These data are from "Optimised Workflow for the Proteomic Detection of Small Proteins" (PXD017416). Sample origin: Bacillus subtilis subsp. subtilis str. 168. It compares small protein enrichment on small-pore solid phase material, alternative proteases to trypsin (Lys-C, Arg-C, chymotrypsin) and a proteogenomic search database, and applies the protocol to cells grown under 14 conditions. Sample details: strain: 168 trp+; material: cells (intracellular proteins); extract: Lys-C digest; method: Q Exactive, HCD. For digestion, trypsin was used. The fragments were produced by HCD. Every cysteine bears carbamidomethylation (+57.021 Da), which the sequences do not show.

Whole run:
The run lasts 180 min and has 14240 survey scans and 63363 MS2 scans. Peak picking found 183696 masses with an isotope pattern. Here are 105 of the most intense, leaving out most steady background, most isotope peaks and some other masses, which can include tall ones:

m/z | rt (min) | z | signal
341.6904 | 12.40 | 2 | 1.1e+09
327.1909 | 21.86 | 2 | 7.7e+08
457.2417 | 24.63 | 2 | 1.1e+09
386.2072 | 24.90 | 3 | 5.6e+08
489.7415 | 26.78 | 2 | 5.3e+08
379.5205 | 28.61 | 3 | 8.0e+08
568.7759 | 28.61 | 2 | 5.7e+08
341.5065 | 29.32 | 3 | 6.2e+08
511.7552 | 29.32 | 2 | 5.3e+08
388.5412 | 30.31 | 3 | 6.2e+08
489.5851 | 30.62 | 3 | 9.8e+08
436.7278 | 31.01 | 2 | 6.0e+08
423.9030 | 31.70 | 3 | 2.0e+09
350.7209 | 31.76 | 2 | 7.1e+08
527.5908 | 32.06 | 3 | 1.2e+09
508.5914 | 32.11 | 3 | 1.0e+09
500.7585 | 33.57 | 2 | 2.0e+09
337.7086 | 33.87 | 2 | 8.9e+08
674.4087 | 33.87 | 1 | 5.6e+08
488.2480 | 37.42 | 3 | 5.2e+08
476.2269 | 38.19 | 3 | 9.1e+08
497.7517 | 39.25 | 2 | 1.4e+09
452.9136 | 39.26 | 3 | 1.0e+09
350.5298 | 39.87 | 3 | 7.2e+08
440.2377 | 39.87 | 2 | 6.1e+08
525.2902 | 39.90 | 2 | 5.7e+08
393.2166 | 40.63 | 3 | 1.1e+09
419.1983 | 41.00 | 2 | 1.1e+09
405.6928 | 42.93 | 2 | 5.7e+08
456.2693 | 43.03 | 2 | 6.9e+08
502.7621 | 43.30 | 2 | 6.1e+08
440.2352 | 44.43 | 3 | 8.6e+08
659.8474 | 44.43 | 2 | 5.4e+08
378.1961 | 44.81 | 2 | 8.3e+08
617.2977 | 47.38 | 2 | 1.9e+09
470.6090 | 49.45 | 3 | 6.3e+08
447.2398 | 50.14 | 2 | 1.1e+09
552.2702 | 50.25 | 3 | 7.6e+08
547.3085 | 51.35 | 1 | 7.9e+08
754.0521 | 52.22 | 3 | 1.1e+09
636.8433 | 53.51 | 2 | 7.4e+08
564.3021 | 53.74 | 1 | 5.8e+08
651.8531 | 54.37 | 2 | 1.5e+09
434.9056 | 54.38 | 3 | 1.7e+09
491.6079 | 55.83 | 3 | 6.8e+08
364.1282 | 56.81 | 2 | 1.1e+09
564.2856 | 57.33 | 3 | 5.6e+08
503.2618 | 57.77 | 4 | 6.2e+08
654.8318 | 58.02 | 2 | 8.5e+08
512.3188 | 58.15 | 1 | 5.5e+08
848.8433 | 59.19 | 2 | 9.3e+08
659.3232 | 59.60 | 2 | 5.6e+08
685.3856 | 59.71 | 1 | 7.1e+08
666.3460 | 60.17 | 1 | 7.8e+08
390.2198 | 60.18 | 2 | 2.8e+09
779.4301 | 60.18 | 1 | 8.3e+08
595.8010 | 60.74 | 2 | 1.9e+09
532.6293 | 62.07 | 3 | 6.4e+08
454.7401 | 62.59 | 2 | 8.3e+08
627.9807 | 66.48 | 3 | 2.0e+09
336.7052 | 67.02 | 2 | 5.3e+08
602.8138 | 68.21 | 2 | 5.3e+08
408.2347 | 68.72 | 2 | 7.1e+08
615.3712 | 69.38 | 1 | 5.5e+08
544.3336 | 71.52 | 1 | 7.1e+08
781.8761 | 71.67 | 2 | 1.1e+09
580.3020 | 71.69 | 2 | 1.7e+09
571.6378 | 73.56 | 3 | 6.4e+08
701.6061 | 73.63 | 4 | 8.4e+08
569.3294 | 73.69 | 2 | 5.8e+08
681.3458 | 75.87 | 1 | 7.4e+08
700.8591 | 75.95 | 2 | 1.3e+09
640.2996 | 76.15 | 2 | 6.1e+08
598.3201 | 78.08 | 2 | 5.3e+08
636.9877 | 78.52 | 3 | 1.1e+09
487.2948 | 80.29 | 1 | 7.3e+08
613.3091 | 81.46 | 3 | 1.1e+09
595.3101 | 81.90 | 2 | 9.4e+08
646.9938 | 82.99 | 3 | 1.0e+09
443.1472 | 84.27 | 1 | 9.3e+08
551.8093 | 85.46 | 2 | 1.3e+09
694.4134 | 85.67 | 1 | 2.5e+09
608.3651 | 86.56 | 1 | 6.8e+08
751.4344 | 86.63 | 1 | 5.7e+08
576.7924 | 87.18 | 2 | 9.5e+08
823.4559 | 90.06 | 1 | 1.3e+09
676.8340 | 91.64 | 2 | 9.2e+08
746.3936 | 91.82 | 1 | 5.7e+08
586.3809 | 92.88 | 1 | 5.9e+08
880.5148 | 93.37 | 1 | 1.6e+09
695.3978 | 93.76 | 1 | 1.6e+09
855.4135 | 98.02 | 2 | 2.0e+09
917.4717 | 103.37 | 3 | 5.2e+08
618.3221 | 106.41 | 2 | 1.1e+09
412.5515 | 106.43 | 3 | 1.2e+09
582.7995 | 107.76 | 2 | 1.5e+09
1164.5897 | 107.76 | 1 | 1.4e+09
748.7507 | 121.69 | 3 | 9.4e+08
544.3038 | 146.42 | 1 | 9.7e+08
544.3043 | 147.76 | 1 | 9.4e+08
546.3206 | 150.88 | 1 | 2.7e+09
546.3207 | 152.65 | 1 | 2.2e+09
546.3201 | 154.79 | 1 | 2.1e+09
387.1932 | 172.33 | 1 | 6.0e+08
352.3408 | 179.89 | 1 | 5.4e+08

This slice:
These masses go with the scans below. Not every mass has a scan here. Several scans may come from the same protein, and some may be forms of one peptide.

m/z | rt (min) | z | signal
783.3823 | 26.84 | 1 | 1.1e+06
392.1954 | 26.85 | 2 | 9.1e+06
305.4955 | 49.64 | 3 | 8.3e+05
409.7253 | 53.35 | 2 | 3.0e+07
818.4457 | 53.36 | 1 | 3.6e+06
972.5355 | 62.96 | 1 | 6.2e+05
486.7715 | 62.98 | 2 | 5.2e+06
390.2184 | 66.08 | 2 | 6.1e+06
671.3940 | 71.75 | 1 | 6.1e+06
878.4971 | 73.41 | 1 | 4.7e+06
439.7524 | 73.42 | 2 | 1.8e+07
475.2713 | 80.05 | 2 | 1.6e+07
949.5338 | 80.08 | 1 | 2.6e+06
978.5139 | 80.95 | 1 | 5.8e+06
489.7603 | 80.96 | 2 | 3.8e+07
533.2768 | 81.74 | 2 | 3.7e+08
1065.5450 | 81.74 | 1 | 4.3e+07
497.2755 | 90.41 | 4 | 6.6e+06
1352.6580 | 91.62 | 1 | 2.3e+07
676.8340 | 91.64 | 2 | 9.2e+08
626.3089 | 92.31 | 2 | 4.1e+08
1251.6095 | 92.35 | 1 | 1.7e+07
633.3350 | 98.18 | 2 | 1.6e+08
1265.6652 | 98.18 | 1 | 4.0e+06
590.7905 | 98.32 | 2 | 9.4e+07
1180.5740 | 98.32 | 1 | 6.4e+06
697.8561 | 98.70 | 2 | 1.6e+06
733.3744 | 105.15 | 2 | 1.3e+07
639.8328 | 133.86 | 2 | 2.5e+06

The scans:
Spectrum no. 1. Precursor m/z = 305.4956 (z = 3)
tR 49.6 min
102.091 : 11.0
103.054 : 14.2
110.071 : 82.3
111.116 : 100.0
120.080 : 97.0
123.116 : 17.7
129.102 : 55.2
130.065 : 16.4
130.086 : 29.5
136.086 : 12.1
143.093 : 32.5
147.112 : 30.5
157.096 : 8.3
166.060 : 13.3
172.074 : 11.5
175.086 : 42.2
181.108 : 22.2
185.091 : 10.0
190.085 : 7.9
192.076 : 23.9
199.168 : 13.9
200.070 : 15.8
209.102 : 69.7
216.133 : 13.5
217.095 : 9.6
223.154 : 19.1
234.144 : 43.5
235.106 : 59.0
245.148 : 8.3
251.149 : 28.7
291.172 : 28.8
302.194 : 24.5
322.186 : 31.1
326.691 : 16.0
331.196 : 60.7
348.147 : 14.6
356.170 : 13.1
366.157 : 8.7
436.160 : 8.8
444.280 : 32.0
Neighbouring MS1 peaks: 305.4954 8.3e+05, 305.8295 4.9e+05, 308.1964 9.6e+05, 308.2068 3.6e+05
Assigned peaks:
  147.112 y_1
  234.144 y_2
  331.196 y_3
  444.280 y_4
  291.172 y_5++
  326.691 y_6++
  129.102 y_1-H2O
  130.086 y_1-NH3
  216.133 y_2-H2O
  157.096 y_3-H2O++
  235.106 a_2
  181.108 internal-AH-CO
  185.091 internal-PS
  209.102 internal-AH
  223.154 internal-HL-CO
  251.149 internal-HL
  322.186 internal-AHL
  356.170 internal-FAH
  110.071 Imm-H
  120.080 Imm-F
Best hit: DFAHLPSK, probability 99%
Protein: 1-acyl-sn-glycerol-3-phosphate acyltransferase (plsC, O07584)

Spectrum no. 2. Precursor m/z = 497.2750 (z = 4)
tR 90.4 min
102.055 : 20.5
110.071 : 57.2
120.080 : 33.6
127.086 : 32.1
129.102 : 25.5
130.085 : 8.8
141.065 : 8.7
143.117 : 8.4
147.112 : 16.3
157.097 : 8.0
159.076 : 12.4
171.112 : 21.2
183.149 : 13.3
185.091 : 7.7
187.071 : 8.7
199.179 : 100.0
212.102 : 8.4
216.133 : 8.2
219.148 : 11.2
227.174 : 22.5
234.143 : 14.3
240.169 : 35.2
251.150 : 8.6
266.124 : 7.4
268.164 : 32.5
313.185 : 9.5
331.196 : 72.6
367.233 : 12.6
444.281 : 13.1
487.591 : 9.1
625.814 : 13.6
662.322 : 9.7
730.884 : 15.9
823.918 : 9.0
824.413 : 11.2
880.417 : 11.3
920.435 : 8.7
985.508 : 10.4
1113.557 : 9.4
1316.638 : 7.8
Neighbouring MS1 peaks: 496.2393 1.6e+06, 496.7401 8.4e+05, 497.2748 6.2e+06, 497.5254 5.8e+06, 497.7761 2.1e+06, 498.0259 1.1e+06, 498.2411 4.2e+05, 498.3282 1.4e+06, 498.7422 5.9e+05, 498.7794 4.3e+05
Against scan 1, the neutral mass is about 1071.61 Da heavier. Shared peaks include scan 1's y_1, y_2, y_3 and y_4.
Assigned peaks:
  147.112 y_1
  234.143 y_2
  331.196 y_3
  444.281 y_4
  985.508 y_9
  1113.557 y_10
  625.814 y_11++
  730.884 y_13++
  487.591 y_13+++
  823.918 y_15++
  227.174 b_2
  129.102 y_1-H2O
  130.085 y_1-NH3
  216.133 y_2-H2O
  313.185 y_3-H2O
  157.097 y_3-H2O++
  199.179 a_2
  143.117 internal-IG-CO
  159.076 internal-GE-CO
  171.112 internal-IG
  185.091 internal-PS
  187.071 internal-GE
  251.150 internal-LH
  266.124 internal-HQ
  662.322 internal-PLHQAD
  102.055 Imm-E
  110.071 Imm-H
  120.080 Imm-F
  824.413 y_15++ M+1
Best hit: LIIGEPLHQADFAHLPSK, probability 99%
Protein: 1-acyl-sn-glycerol-3-phosphate acyltransferase (plsC, O07584)

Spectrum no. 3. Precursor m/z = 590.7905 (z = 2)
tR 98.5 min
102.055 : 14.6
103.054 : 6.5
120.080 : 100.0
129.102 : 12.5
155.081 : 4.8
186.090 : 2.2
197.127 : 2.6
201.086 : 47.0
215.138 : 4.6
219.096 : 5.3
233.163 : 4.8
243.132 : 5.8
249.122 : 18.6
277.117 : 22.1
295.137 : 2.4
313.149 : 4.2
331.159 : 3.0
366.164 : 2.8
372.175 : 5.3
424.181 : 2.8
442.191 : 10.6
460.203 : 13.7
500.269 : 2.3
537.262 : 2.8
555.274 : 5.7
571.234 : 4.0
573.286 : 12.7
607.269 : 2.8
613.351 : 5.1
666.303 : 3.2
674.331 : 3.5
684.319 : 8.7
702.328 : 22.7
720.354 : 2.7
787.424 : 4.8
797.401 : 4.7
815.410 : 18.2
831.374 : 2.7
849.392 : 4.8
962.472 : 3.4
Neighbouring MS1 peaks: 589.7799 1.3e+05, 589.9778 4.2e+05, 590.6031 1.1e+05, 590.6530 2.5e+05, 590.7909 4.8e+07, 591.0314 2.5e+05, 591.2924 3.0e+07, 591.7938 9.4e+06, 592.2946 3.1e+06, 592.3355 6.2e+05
Assigned peaks:
  219.096 y_2
  366.164 y_3
  331.159 b_3
  460.203 b_4
  573.286 b_5
  702.328 b_6
  815.410 b_7
  962.472 b_8
  201.086 y_2-H2O
  313.149 b_3-H2O
  442.191 b_4-H2O
  555.274 b_5-H2O
  684.319 b_6-H2O
  797.401 b_7-H2O
  537.262 b_9-H2O++
  674.331 a_6
  215.138 internal-EI-CO
  243.132 internal-EI
  249.122 internal-FE-CO
  277.117 internal-FE
  372.175 internal-EIE
  500.269 internal-KEIE
  102.055 Imm-E
  120.080 Imm-F
Best hit: DSKEIEIFEA, probability 99%
Protein: Large ribosomal subunit protein uL23 (rplW, P42924)

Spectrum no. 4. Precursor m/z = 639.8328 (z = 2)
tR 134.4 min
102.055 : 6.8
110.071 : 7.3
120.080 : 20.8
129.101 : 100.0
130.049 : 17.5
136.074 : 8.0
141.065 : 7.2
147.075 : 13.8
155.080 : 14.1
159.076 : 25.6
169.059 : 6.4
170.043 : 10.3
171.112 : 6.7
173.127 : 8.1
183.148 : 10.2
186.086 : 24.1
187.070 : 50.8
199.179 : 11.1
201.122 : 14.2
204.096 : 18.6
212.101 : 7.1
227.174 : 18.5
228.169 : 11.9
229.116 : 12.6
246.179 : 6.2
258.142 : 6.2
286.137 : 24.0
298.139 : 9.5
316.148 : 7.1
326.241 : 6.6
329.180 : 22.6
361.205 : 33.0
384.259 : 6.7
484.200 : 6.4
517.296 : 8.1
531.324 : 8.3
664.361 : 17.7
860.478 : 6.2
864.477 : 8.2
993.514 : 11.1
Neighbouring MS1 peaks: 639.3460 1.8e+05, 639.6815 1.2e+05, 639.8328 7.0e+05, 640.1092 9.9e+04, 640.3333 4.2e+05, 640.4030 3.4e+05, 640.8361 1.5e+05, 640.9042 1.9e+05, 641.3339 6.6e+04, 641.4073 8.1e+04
Assigned peaks:
  361.205 y_3
  517.296 y_5
  664.361 y_6
  864.477 y_8
  993.514 y_9
  187.070 b_2
  286.137 b_3
  169.059 b_2-H2O
  484.200 b_5-H2O
  159.076 a_2
  258.142 a_3
  298.139 internal-VES-H2O
  316.148 internal-VES
  384.259 internal-GVKV
  102.055 Imm-E
  120.080 Imm-F
Best hit: DAVESIFGVKVD, probability 99%
Protein: Large ribosomal subunit protein uL23 (rplW, P42924)

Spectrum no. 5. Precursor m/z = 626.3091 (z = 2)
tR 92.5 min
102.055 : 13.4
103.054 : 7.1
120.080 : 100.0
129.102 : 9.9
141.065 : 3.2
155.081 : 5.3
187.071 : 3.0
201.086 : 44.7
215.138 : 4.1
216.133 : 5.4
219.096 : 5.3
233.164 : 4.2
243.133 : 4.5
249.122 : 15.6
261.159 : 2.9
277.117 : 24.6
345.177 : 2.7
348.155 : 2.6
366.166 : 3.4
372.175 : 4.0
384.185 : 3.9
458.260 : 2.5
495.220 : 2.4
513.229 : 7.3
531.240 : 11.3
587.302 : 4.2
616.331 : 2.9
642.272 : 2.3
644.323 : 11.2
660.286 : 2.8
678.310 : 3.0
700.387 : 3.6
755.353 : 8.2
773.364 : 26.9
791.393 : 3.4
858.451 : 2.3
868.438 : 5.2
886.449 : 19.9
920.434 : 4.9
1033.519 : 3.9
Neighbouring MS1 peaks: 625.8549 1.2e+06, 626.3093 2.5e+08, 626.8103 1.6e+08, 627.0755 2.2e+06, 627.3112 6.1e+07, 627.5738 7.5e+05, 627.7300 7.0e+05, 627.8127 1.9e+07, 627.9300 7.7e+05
Compared with scan 3, this peptide measures about 71.04 Da heavier. Shared peaks include scan 3's y_2 and y_3. Moved by the same mass: that scan's b_4 to 531.240 (b_5 here), b_5 to 644.323 (b_6 here), b_6 to 773.364 (b_7 here), b_7 to 886.449 (b_8 here), b_8 to 1033.519 (b_9 here).
Assigned peaks:
  219.096 y_2
  366.166 y_3
  187.071 b_2
  531.240 b_5
  644.323 b_6
  773.364 b_7
  886.449 b_8
  1033.519 b_9
  201.086 y_2-H2O
  348.155 y_3-H2O
  384.185 b_4-H2O
  513.229 b_5-H2O
  755.353 b_7-H2O
  868.438 b_8-H2O
  616.331 a_6
  858.451 a_8
  215.138 internal-EI-CO
  216.133 internal-SK
  233.164 internal-IF-CO
  243.133 internal-EI
  249.122 internal-FE-CO
  261.159 internal-IF
  277.117 internal-FE
  345.177 internal-SKE
  372.175 internal-EIE
  458.260 internal-SKEI
  102.055 Imm-E
  120.080 Imm-F
Best hit: ADSKEIEIFEA, probability 99%
Protein: Large ribosomal subunit protein uL23 (rplW, P42924)

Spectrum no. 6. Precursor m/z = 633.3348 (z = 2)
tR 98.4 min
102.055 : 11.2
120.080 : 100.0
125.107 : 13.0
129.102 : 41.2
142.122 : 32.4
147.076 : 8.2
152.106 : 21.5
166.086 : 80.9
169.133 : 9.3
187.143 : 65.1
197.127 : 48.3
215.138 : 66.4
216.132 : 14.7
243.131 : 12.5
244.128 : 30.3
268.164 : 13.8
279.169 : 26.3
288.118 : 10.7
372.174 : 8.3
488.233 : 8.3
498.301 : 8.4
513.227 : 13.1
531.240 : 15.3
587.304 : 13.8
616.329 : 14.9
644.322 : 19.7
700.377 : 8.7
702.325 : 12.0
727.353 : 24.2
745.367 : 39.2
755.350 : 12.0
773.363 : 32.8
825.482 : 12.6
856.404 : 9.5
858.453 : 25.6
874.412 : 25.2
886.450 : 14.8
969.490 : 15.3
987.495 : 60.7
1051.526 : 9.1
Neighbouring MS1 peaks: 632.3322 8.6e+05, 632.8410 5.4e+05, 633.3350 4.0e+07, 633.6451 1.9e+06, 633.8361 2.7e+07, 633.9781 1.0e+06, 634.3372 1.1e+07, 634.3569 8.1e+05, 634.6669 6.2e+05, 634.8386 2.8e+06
Assigned peaks:
  166.086 y_1
  279.169 y_2
  1051.526 y_9
  215.138 b_2
  488.233 b_5
  616.329 b_6
  745.367 b_7
  858.453 b_8
  987.495 b_9
  197.127 b_2-H2O
  268.164 b_3-H2O
  727.353 b_7-H2O
  969.490 b_9-H2O
  187.143 a_2
  216.132 internal-SK
  243.131 internal-EI
  288.118 internal-TAD
  372.174 internal-EIE
  102.055 Imm-E
  120.080 Imm-F
Best hit: LTADSKEIEIF, probability 99%
Protein: Large ribosomal subunit protein uL23 (rplW, P42924)

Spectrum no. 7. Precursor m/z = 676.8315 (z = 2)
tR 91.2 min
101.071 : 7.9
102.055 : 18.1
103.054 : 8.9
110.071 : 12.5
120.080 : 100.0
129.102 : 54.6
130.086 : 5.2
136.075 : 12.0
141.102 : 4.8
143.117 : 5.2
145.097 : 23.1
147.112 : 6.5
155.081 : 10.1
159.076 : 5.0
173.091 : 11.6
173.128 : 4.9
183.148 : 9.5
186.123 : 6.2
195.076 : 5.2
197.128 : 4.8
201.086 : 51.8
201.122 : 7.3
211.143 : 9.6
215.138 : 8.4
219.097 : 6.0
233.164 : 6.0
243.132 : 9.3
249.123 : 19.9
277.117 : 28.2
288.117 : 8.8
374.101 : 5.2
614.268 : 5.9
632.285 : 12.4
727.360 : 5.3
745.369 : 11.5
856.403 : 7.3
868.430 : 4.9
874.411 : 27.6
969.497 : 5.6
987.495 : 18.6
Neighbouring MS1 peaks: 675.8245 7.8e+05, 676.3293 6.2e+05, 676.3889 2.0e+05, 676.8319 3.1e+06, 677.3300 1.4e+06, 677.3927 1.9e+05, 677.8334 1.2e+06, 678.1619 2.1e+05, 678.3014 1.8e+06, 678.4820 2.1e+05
Compared with scan 5, the neutral mass is about 101.04 Da heavier. Recurring here: scan 5's y_2. Moved by the same mass: that scan's b_2 to 288.117 (b_3 here), b_5 to 632.285 (b_6 here), b_6 to 745.369 (b_7 here), b_7 to 874.411 (b_8 here), b_8 to 987.495 (b_9 here).
Assigned peaks:
  219.097 y_2
  173.091 b_2
  288.117 b_3
  632.285 b_6
  745.369 b_7
  874.411 b_8
  987.495 b_9
  201.086 y_2-H2O
  155.081 b_2-H2O
  727.360 b_7-H2O
  856.403 b_8-H2O
  145.097 a_2
  215.138 internal-EI-CO
  243.132 internal-EI
  249.123 internal-FE-CO
  277.117 internal-FE
  102.055 Imm-E
  120.080 Imm-F
Best hit: TADSKEIEIFEA, probability 99%
Protein: Large ribosomal subunit protein uL23 (rplW, P42924)

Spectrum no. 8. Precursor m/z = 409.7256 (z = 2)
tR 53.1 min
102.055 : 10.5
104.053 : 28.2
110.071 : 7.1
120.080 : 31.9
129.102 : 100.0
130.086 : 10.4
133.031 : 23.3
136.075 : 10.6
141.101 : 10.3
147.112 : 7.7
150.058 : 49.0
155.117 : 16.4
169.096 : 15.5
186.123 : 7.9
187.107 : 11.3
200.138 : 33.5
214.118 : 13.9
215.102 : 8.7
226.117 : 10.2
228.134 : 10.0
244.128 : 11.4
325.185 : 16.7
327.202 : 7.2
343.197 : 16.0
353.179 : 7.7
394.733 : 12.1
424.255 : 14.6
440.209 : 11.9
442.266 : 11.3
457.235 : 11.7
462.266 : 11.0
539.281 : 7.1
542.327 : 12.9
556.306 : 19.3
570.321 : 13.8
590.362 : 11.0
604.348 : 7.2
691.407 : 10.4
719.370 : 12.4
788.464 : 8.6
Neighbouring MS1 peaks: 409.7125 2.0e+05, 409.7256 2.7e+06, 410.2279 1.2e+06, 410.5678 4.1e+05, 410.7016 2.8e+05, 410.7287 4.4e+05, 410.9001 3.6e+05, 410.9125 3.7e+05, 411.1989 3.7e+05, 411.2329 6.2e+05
Assigned peaks:
  150.058 y_1
  604.348 y_5
  719.370 y_6
  215.102 b_2
  343.197 b_3
  442.266 b_4
  556.306 b_5
  325.185 b_3-H2O
  424.255 b_4-H2O
  539.281 b_5-NH3
  187.107 a_2
  327.202 internal-VNI
  457.235 internal-DKVN
  104.053 Imm-M
Best hit: VDKVNIM, probability 99%
Protein: Large ribosomal subunit protein uL23 (rplW, P42924)

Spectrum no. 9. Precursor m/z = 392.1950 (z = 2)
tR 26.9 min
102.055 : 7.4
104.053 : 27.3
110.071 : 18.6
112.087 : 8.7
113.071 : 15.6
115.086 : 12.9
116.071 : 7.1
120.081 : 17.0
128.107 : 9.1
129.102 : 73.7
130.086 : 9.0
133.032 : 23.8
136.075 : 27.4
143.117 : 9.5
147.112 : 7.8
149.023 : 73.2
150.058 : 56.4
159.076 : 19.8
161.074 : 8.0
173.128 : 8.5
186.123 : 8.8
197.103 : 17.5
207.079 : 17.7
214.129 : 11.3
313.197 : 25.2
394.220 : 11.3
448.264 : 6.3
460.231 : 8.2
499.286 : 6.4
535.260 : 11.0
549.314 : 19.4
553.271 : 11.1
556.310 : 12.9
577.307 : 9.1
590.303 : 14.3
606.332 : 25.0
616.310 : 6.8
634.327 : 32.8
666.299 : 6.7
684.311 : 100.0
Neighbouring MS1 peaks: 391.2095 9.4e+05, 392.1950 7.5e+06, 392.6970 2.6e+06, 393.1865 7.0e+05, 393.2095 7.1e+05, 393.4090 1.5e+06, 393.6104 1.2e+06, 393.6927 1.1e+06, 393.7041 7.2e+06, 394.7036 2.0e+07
Assigned peaks:
  150.058 y_1
  207.079 y_2
  684.311 y_6
  313.197 b_3
  577.307 b_5
  634.327 b_6
  666.299 y_6-H2O
  129.102 a_2
  549.314 a_5
  606.332 a_6
  159.076 internal-TG
  214.129 internal-GR
  104.053 Imm-M
  112.087 Imm-R-NH3
  136.075 Imm-Y
Best hit: VGRYTGM, probability 90%
Protein: Large ribosomal subunit protein uL23 (rplW, P42924)

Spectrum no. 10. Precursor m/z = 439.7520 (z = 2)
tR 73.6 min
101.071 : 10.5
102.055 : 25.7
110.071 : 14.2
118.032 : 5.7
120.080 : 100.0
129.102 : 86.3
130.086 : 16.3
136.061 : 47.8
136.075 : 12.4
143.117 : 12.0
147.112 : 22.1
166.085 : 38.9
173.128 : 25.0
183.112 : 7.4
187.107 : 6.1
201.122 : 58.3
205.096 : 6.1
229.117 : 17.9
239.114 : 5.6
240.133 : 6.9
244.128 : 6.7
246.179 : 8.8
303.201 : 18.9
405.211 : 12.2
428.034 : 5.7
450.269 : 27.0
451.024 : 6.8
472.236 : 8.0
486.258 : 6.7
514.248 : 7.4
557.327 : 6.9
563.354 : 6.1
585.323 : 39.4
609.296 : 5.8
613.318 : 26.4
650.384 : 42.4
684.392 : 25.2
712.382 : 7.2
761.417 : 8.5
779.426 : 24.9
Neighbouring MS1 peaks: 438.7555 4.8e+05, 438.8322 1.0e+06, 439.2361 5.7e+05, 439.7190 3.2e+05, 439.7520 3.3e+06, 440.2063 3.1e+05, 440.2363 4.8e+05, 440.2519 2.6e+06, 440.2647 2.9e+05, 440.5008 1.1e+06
Assigned peaks:
  147.112 y_1
  246.179 y_2
  303.201 y_3
  450.269 y_4
  563.354 y_5
  650.384 y_6
  779.426 y_7
  229.117 b_2
  129.102 y_1-H2O
  130.086 y_1-NH3
  761.417 y_7-H2O
  201.122 a_2
  205.096 internal-FG
  405.211 internal-SIFG
  102.055 Imm-E
  120.080 Imm-F
Best hit: VESIFGVK, probability 99%
Protein: Large ribosomal subunit protein uL23 (rplW, P42924)

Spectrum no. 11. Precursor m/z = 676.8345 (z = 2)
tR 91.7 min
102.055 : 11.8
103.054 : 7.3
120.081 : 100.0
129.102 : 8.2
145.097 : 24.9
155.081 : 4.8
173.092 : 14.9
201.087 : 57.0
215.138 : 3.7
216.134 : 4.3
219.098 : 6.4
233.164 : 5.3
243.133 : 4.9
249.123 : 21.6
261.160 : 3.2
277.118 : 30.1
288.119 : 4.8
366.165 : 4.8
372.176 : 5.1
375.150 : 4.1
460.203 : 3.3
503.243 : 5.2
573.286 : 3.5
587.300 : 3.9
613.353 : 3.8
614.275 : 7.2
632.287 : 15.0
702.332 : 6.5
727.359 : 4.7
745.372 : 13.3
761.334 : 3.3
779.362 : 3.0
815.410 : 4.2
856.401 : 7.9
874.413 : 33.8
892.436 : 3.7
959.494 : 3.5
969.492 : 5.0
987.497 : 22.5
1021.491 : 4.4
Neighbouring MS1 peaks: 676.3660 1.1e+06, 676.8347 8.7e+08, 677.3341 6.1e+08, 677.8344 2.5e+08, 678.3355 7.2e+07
The same precursor as scan 7. The peaks in common include scan 7's b_2, b_3, b_6, b_7, b_8, b_9 and y_2.
Assigned peaks:
  219.098 y_2
  366.165 y_3
  173.092 b_2
  288.119 b_3
  375.150 b_4
  503.243 b_5
  632.287 b_6
  745.372 b_7
  874.413 b_8
  987.497 b_9
  201.087 y_2-H2O
  155.081 b_2-H2O
  614.275 b_6-H2O
  727.359 b_7-H2O
  856.401 b_8-H2O
  969.492 b_9-H2O
  145.097 a_2
  215.138 internal-EI-CO
  216.134 internal-SK
  233.164 internal-IF-CO
  243.133 internal-EI
  249.123 internal-FE-CO
  261.160 internal-IF
  277.118 internal-FE
  372.176 internal-EIE
  460.203 internal-DSKE
  102.055 Imm-E
  120.081 Imm-F
Best hit: TADSKEIEIFEA, probability 99%
Protein: Large ribosomal subunit protein uL23 (rplW, P42924)

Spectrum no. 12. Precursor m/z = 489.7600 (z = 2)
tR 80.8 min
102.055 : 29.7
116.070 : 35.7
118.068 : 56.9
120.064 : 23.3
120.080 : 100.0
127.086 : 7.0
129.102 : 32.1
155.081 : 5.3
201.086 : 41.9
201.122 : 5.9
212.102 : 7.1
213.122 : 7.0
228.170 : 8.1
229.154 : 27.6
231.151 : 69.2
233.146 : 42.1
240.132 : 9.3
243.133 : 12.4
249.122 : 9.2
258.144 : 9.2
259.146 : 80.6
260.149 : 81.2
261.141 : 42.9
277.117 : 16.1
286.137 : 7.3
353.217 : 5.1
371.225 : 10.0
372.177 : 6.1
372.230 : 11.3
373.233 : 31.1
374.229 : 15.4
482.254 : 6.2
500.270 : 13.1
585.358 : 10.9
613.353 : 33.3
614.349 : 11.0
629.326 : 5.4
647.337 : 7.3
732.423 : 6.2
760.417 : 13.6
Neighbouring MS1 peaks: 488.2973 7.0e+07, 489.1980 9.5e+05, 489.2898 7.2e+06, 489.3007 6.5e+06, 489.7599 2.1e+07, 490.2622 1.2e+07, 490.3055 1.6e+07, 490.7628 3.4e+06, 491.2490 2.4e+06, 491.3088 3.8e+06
Compared with scan 3, this peptide measures about 202.06 Da lighter. Moved by the same mass: scan 3's b_4 to 258.144 (b_2 here), b_5 to 371.225 (b_3 here), b_6 to 500.270 (b_4 here), b_7 to 613.353 (b_5 here), b_8 to 760.417 (b_6 here).
Assigned peaks:
  258.144 b_2
  371.225 b_3
  500.270 b_4
  613.353 b_5
  760.417 b_6
  201.086 y_2-H2O
  240.132 b_2-H2O
  353.217 b_3-H2O
  482.254 b_4-H2O
  585.358 a_5
  732.423 a_6
  372.177 internal-EIE
  102.055 Imm-E
  120.080 Imm-F
Best hit: KEIEIFEA, probability 98%
Protein: Large ribosomal subunit protein uL23 (rplW, P42924)

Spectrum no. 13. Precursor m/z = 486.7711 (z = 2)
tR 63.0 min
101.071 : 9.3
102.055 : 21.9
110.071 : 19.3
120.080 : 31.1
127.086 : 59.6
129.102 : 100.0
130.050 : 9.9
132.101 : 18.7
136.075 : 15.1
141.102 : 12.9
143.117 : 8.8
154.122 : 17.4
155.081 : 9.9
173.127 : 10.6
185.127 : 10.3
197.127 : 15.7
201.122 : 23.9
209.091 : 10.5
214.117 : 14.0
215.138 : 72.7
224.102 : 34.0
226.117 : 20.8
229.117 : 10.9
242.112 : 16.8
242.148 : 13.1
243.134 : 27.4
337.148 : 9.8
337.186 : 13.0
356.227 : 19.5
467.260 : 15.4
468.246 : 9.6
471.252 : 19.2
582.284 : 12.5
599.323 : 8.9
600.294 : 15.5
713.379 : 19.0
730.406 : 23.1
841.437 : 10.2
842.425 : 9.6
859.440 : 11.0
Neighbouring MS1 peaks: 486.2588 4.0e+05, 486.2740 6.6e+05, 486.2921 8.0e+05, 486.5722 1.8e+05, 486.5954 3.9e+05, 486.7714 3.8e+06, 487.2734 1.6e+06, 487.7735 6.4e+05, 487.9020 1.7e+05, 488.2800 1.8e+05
Assigned peaks:
  132.101 y_1
  730.406 y_6
  859.440 y_7
  243.134 b_2
  713.379 b_6
  841.437 b_7
  242.148 y_2-H2O
  842.425 y_7-NH3
  467.260 b_4-H2O
  468.246 b_4-NH3
  215.138 a_2
  356.227 internal-NKL
  471.252 internal-NKLD
  101.071 Imm-Q
  102.055 Imm-E
Best hit: LENKLDQL, probability 95%
Protein: 1-acyl-sn-glycerol-3-phosphate acyltransferase (plsC, O07584)

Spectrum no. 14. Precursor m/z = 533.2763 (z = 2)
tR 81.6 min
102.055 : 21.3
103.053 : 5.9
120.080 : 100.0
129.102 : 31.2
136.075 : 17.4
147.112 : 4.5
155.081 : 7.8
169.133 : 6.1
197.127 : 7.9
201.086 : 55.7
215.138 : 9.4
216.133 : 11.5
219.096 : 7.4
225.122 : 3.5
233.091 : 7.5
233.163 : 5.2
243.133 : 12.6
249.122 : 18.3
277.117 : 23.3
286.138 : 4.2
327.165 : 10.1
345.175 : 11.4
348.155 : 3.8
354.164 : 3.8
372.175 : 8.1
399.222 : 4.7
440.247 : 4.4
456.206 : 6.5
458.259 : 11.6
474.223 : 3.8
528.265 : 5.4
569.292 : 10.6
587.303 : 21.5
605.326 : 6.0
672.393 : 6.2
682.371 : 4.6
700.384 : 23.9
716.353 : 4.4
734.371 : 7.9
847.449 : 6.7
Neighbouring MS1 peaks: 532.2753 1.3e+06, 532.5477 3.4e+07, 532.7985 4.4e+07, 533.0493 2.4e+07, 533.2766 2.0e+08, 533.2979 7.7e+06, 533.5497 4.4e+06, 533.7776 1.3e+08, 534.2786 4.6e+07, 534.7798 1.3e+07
Compared with scan 12, this peptide measures about 87.03 Da heavier. Moved by the same mass: that scan's b_2 to 345.175 (b_3 here), b_3 to 458.259 (b_4 here), b_4 to 587.303 (b_5 here), b_5 to 700.384 (b_6 here), b_6 to 847.449 (b_7 here).
Assigned peaks:
  219.096 y_2
  216.133 b_2
  345.175 b_3
  458.259 b_4
  587.303 b_5
  700.384 b_6
  847.449 b_7
  201.086 y_2-H2O
  348.155 y_3-H2O
  327.165 b_3-H2O
  440.247 b_4-H2O
  569.292 b_5-H2O
  682.371 b_6-H2O
  672.393 a_6
  215.138 internal-EI-CO
  225.122 internal-EI-H2O
  243.133 internal-EI
  249.122 internal-FE-CO
  277.117 internal-FE
  354.164 internal-EIE-H2O
  372.175 internal-EIE
  102.055 Imm-E
  120.080 Imm-F
Best hit: SKEIEIFEA, probability 99%
Protein: Large ribosomal subunit protein uL23 (rplW, P42924)

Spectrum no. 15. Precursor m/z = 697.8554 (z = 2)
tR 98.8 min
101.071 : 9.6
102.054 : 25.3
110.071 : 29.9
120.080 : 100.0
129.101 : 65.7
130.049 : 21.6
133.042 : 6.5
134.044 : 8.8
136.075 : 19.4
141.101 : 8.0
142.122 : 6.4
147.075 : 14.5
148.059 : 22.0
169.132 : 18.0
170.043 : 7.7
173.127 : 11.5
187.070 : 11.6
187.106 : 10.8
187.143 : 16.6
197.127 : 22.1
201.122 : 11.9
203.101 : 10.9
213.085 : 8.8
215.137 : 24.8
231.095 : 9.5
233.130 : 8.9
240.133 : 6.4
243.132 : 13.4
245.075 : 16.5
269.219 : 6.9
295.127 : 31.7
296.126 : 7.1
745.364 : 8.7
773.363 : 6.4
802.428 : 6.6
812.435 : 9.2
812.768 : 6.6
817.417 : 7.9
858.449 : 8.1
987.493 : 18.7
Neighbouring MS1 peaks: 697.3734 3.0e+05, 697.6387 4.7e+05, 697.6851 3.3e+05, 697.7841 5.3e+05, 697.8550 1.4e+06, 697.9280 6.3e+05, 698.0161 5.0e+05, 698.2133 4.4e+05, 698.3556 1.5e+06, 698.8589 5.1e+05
Compared with scan 6, the neutral mass is about 129.04 Da heavier. The peaks in common include scan 6's b_2, b_7, b_8 and b_9. Shifted by that mass: that scan's y_1 to 295.127 (y_2 here).
Assigned peaks:
  148.059 y_1
  295.127 y_2
  215.137 b_2
  745.364 b_7
  858.449 b_8
  987.493 b_9
  130.049 y_1-H2O
  197.127 b_2-H2O
  187.143 a_2
  187.070 internal-AD
  243.132 internal-EI
  102.054 Imm-E
  120.080 Imm-F
Best hit: LTADSKEIEIFE, probability 99%
Protein: Large ribosomal subunit protein uL23 (rplW, P42924)

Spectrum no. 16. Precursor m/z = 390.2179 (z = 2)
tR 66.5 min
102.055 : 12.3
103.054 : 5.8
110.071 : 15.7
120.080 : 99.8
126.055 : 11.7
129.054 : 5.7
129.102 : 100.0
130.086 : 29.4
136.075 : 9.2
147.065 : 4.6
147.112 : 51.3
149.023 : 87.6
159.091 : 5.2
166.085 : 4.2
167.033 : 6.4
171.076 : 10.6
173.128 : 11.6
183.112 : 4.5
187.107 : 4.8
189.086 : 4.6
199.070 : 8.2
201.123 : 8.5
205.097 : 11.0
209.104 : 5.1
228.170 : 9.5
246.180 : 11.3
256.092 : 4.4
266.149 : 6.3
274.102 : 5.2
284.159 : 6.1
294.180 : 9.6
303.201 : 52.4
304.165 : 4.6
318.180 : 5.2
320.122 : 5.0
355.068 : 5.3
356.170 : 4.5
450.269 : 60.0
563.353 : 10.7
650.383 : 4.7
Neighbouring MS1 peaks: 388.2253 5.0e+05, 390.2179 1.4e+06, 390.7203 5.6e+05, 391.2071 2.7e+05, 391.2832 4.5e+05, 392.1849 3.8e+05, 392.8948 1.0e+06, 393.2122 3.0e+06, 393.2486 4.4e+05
Compared with scan 10, this peptide measures about 99.07 Da lighter. Recurring here: that scan's y_1, y_2, y_3, y_4, y_5 and y_6.
Assigned peaks:
  147.112 y_1
  246.180 y_2
  303.201 y_3
  450.269 y_4
  563.353 y_5
  650.383 y_6
  129.102 y_1-H2O
  130.086 y_1-NH3
  228.170 y_2-H2O
  199.070 b_2-H2O
  102.055 a_1
  189.086 a_2
  173.128 internal-SI-CO
  183.112 internal-SI-H2O
  201.123 internal-SI
  205.097 internal-FG
  304.165 internal-FGV
  318.180 internal-IFG
  120.080 Imm-F
Best hit: ESIFGVK, probability 99%
Protein: Large ribosomal subunit protein uL23 (rplW, P42924)

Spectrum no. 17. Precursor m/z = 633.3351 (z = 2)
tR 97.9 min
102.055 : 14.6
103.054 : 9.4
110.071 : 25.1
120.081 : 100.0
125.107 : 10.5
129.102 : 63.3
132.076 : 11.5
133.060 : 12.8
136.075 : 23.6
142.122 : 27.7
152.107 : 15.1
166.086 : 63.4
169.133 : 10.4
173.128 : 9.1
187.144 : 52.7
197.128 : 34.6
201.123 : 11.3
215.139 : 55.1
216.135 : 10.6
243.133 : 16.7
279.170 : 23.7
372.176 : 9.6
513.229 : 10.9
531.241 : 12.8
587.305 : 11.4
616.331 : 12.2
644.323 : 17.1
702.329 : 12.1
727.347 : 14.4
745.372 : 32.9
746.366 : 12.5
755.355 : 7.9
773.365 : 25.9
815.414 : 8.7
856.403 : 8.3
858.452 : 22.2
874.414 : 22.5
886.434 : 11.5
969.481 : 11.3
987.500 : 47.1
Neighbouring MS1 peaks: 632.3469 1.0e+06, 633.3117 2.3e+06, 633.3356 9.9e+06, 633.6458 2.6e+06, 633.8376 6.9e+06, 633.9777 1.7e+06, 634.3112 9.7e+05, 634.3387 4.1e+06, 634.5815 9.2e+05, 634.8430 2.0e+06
The same precursor as scan 6. Shared peaks include that scan's b_2, b_6, b_7, b_8, b_9, y_1 and y_2.
Assigned peaks:
  166.086 y_1
  279.170 y_2
  215.139 b_2
  616.331 b_6
  745.372 b_7
  858.452 b_8
  987.500 b_9
  197.128 b_2-H2O
  969.481 b_9-H2O
  187.144 a_2
  216.135 internal-SK
  243.133 internal-EI
  372.176 internal-EIE
  102.055 Imm-E
  120.081 Imm-F
Best hit: LTADSKEIEIF, probability 99%
Protein: Large ribosomal subunit protein uL23 (rplW, P42924)

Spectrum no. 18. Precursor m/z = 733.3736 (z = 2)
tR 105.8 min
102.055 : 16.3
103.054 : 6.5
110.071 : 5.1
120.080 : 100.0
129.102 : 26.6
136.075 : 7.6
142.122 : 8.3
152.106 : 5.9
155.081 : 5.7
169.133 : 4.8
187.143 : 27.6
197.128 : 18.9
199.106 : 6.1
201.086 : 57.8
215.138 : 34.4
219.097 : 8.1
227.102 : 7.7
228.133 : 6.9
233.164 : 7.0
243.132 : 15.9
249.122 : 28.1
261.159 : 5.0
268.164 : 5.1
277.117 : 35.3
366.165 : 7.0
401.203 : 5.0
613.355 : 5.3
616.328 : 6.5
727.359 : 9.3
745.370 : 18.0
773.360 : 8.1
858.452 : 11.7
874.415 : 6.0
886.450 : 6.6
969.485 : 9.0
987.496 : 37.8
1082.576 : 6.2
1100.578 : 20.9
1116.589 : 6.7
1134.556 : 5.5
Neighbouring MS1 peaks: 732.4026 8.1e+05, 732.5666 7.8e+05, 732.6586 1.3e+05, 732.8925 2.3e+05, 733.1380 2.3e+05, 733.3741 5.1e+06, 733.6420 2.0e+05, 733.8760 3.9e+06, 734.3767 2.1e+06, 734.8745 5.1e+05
Relative to scan 15, this peptide measures about 71.04 Da heavier. The peaks in common include scan 15's b_2, b_7, b_8 and b_9. Shifted by that mass: scan 15's y_1 to 219.097 (y_2 here), y_2 to 366.165 (y_3 here).
Assigned peaks:
  219.097 y_2
  366.165 y_3
  215.138 b_2
  401.203 b_4
  616.328 b_6
  745.370 b_7
  858.452 b_8
  987.496 b_9
  1100.578 b_10
  201.086 y_2-H2O
  197.128 b_2-H2O
  268.164 b_3-H2O
  727.359 b_7-H2O
  969.485 b_9-H2O
  1082.576 b_10-H2O
  187.143 a_2
  233.164 internal-IF-CO
  243.132 internal-EI
  249.122 internal-FE-CO
  261.159 internal-IF
  277.117 internal-FE
  102.055 Imm-E
  120.080 Imm-F
Best hit: LTADSKEIEIFEA, probability 99%
Protein: Large ribosomal subunit protein uL23 (rplW, P42924)

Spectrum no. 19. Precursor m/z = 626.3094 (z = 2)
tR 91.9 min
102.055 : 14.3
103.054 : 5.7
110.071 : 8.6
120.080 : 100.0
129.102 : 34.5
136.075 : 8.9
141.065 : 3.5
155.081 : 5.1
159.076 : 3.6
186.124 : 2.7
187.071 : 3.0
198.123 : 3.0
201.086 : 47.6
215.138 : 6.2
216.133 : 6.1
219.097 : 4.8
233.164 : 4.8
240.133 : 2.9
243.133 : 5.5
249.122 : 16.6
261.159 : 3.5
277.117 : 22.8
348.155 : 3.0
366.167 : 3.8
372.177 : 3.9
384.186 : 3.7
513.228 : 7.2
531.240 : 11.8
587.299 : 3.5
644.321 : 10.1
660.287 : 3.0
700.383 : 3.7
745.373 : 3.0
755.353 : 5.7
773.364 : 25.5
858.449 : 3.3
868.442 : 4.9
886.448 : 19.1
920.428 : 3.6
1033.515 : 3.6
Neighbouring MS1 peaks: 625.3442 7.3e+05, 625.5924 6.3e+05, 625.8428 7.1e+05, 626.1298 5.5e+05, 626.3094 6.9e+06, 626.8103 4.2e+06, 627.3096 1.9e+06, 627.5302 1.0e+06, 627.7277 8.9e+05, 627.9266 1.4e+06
The same precursor as scan 5. Shared peaks include scan 5's b_2, b_5, b_6, b_7, b_8, b_9, y_2 and y_3.
Assigned peaks:
  219.097 y_2
  366.167 y_3
  187.071 b_2
  531.240 b_5
  644.321 b_6
  773.364 b_7
  886.448 b_8
  1033.515 b_9
  201.086 y_2-H2O
  348.155 y_3-H2O
  384.186 b_4-H2O
  513.228 b_5-H2O
  755.353 b_7-H2O
  868.442 b_8-H2O
  159.076 a_2
  745.373 a_7
  858.449 a_8
  198.123 internal-SK-H2O
  215.138 internal-EI-CO
  216.133 internal-SK
  233.164 internal-IF-CO
  243.133 internal-EI
  249.122 internal-FE-CO
  261.159 internal-IF
  277.117 internal-FE
  372.177 internal-EIE
  102.055 Imm-E
  120.080 Imm-F
Best hit: ADSKEIEIFEA, probability 99%
Protein: Large ribosomal subunit protein uL23 (rplW, P42924)

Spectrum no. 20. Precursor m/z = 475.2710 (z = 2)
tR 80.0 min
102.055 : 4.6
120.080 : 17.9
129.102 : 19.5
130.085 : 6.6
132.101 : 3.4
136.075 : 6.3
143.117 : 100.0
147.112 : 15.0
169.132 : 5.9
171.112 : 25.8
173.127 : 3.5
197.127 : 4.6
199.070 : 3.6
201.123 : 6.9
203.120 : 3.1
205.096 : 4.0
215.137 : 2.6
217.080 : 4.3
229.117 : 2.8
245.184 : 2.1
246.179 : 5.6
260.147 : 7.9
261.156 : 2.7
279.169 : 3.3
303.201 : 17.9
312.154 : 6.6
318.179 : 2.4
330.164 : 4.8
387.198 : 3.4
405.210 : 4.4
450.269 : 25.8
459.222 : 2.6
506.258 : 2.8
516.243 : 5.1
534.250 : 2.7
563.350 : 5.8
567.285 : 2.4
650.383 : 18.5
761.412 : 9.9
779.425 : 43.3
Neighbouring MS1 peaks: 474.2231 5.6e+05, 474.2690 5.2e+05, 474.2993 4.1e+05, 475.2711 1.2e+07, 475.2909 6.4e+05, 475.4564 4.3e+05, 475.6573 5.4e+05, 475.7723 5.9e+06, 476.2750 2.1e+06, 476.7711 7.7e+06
Against scan 10, the neutral mass is about 71.04 Da heavier. Shared peaks include that scan's y_1, y_2, y_3, y_4, y_5, y_6 and y_7.
Assigned peaks:
  147.112 y_1
  246.179 y_2
  303.201 y_3
  450.269 y_4
  563.350 y_5
  650.383 y_6
  779.425 y_7
  171.112 b_2
  129.102 y_1-H2O
  130.085 y_1-NH3
  761.412 y_7-H2O
  143.117 a_2
  173.127 internal-SI-CO
  199.070 internal-ES-H2O
  201.123 internal-SI
  205.096 internal-FG
  217.080 internal-ES
  229.117 internal-VE
  261.156 internal-IF
  312.154 internal-ESI-H2O
  318.179 internal-IFG
  330.164 internal-ESI
  405.210 internal-SIFG
  102.055 Imm-E
  120.080 Imm-F
Best hit: AVESIFGVK, probability 99%
Protein: Large ribosomal subunit protein uL23 (rplW, P42924)

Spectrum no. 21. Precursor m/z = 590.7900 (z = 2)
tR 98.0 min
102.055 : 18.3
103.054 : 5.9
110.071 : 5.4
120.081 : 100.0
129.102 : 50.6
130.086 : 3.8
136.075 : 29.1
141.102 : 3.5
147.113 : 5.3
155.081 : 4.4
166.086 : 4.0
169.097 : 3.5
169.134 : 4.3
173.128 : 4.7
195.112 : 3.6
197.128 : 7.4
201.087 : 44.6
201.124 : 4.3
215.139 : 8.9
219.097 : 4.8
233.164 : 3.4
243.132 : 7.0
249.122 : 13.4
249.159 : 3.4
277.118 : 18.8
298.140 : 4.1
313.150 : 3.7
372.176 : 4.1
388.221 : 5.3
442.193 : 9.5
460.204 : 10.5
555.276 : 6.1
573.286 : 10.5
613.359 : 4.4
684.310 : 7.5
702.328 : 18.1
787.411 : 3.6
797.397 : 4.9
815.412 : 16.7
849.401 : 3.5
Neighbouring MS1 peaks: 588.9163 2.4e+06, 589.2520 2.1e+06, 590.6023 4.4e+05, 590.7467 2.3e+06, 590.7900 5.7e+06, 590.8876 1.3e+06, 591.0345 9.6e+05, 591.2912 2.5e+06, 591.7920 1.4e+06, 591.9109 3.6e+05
Same precursor as scan 3. Shared peaks include scan 3's b_4, b_5, b_6, b_7 and y_2.
Assigned peaks:
  219.097 y_2
  460.204 b_4
  573.286 b_5
  702.328 b_6
  815.412 b_7
  201.087 y_2-H2O
  313.150 b_3-H2O
  442.193 b_4-H2O
  555.276 b_5-H2O
  797.397 b_7-H2O
  787.411 a_7
  215.139 internal-EI-CO
  243.132 internal-EI
  249.122 internal-FE-CO
  277.118 internal-FE
  372.176 internal-EIE
  102.055 Imm-E
  120.081 Imm-F
Best hit: DSKEIEIFEA, probability 99%
Protein: Large ribosomal subunit protein uL23 (rplW, P42924)

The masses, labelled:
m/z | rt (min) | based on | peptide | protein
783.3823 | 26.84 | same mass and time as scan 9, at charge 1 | VGRYTGM | rplW
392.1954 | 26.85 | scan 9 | VGRYTGM | rplW
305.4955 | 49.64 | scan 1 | DFAHLPSK | plsC
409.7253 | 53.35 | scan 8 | VDKVNIM | rplW
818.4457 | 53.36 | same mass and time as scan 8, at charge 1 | VDKVNIM | rplW
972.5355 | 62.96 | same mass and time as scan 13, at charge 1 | LENKLDQL | plsC
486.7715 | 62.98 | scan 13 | LENKLDQL | plsC
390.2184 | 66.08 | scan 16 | ESIFGVK | rplW
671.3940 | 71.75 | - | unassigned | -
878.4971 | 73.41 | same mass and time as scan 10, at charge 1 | VESIFGVK | rplW
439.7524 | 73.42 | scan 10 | VESIFGVK | rplW
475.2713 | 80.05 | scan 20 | AVESIFGVK | rplW
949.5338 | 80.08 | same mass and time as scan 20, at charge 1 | AVESIFGVK | rplW
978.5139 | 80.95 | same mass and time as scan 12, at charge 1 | KEIEIFEA | rplW
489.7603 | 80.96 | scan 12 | KEIEIFEA | rplW
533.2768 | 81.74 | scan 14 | SKEIEIFEA | rplW
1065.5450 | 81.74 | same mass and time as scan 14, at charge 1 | SKEIEIFEA | rplW
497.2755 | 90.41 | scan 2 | LIIGEPLHQADFAHLPSK | plsC
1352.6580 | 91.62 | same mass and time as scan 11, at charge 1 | TADSKEIEIFEA | rplW
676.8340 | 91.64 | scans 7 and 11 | TADSKEIEIFEA | rplW
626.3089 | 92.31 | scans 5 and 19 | ADSKEIEIFEA | rplW
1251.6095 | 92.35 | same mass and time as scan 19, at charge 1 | ADSKEIEIFEA | rplW
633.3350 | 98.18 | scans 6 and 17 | LTADSKEIEIF | rplW
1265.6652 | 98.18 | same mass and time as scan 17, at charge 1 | LTADSKEIEIF | rplW
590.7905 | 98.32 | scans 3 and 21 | DSKEIEIFEA | rplW
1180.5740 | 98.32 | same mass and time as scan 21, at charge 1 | DSKEIEIFEA | rplW
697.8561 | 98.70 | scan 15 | LTADSKEIEIFE | rplW
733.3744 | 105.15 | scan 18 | LTADSKEIEIFEA | rplW
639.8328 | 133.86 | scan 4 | DAVESIFGVKVD | rplW

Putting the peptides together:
- Scans 1, 2 and 13: 3 peptides of 1-acyl-sn-glycerol-3-phosphate acyltransferase (plsC, O07584). These scans cover residues 158-175 and 192-199 of its 199 residues.
- Scans 3, 4, 5, 6, 7, 8, 9, 10, 11, 12, 14, 15, 16, 17, 18, 19, 20 and 21: 14 peptides of Large ribosomal subunit protein uL23 (rplW, P42924). These scans cover residues 41-57, 66-72 and 83-95 of its 95 residues.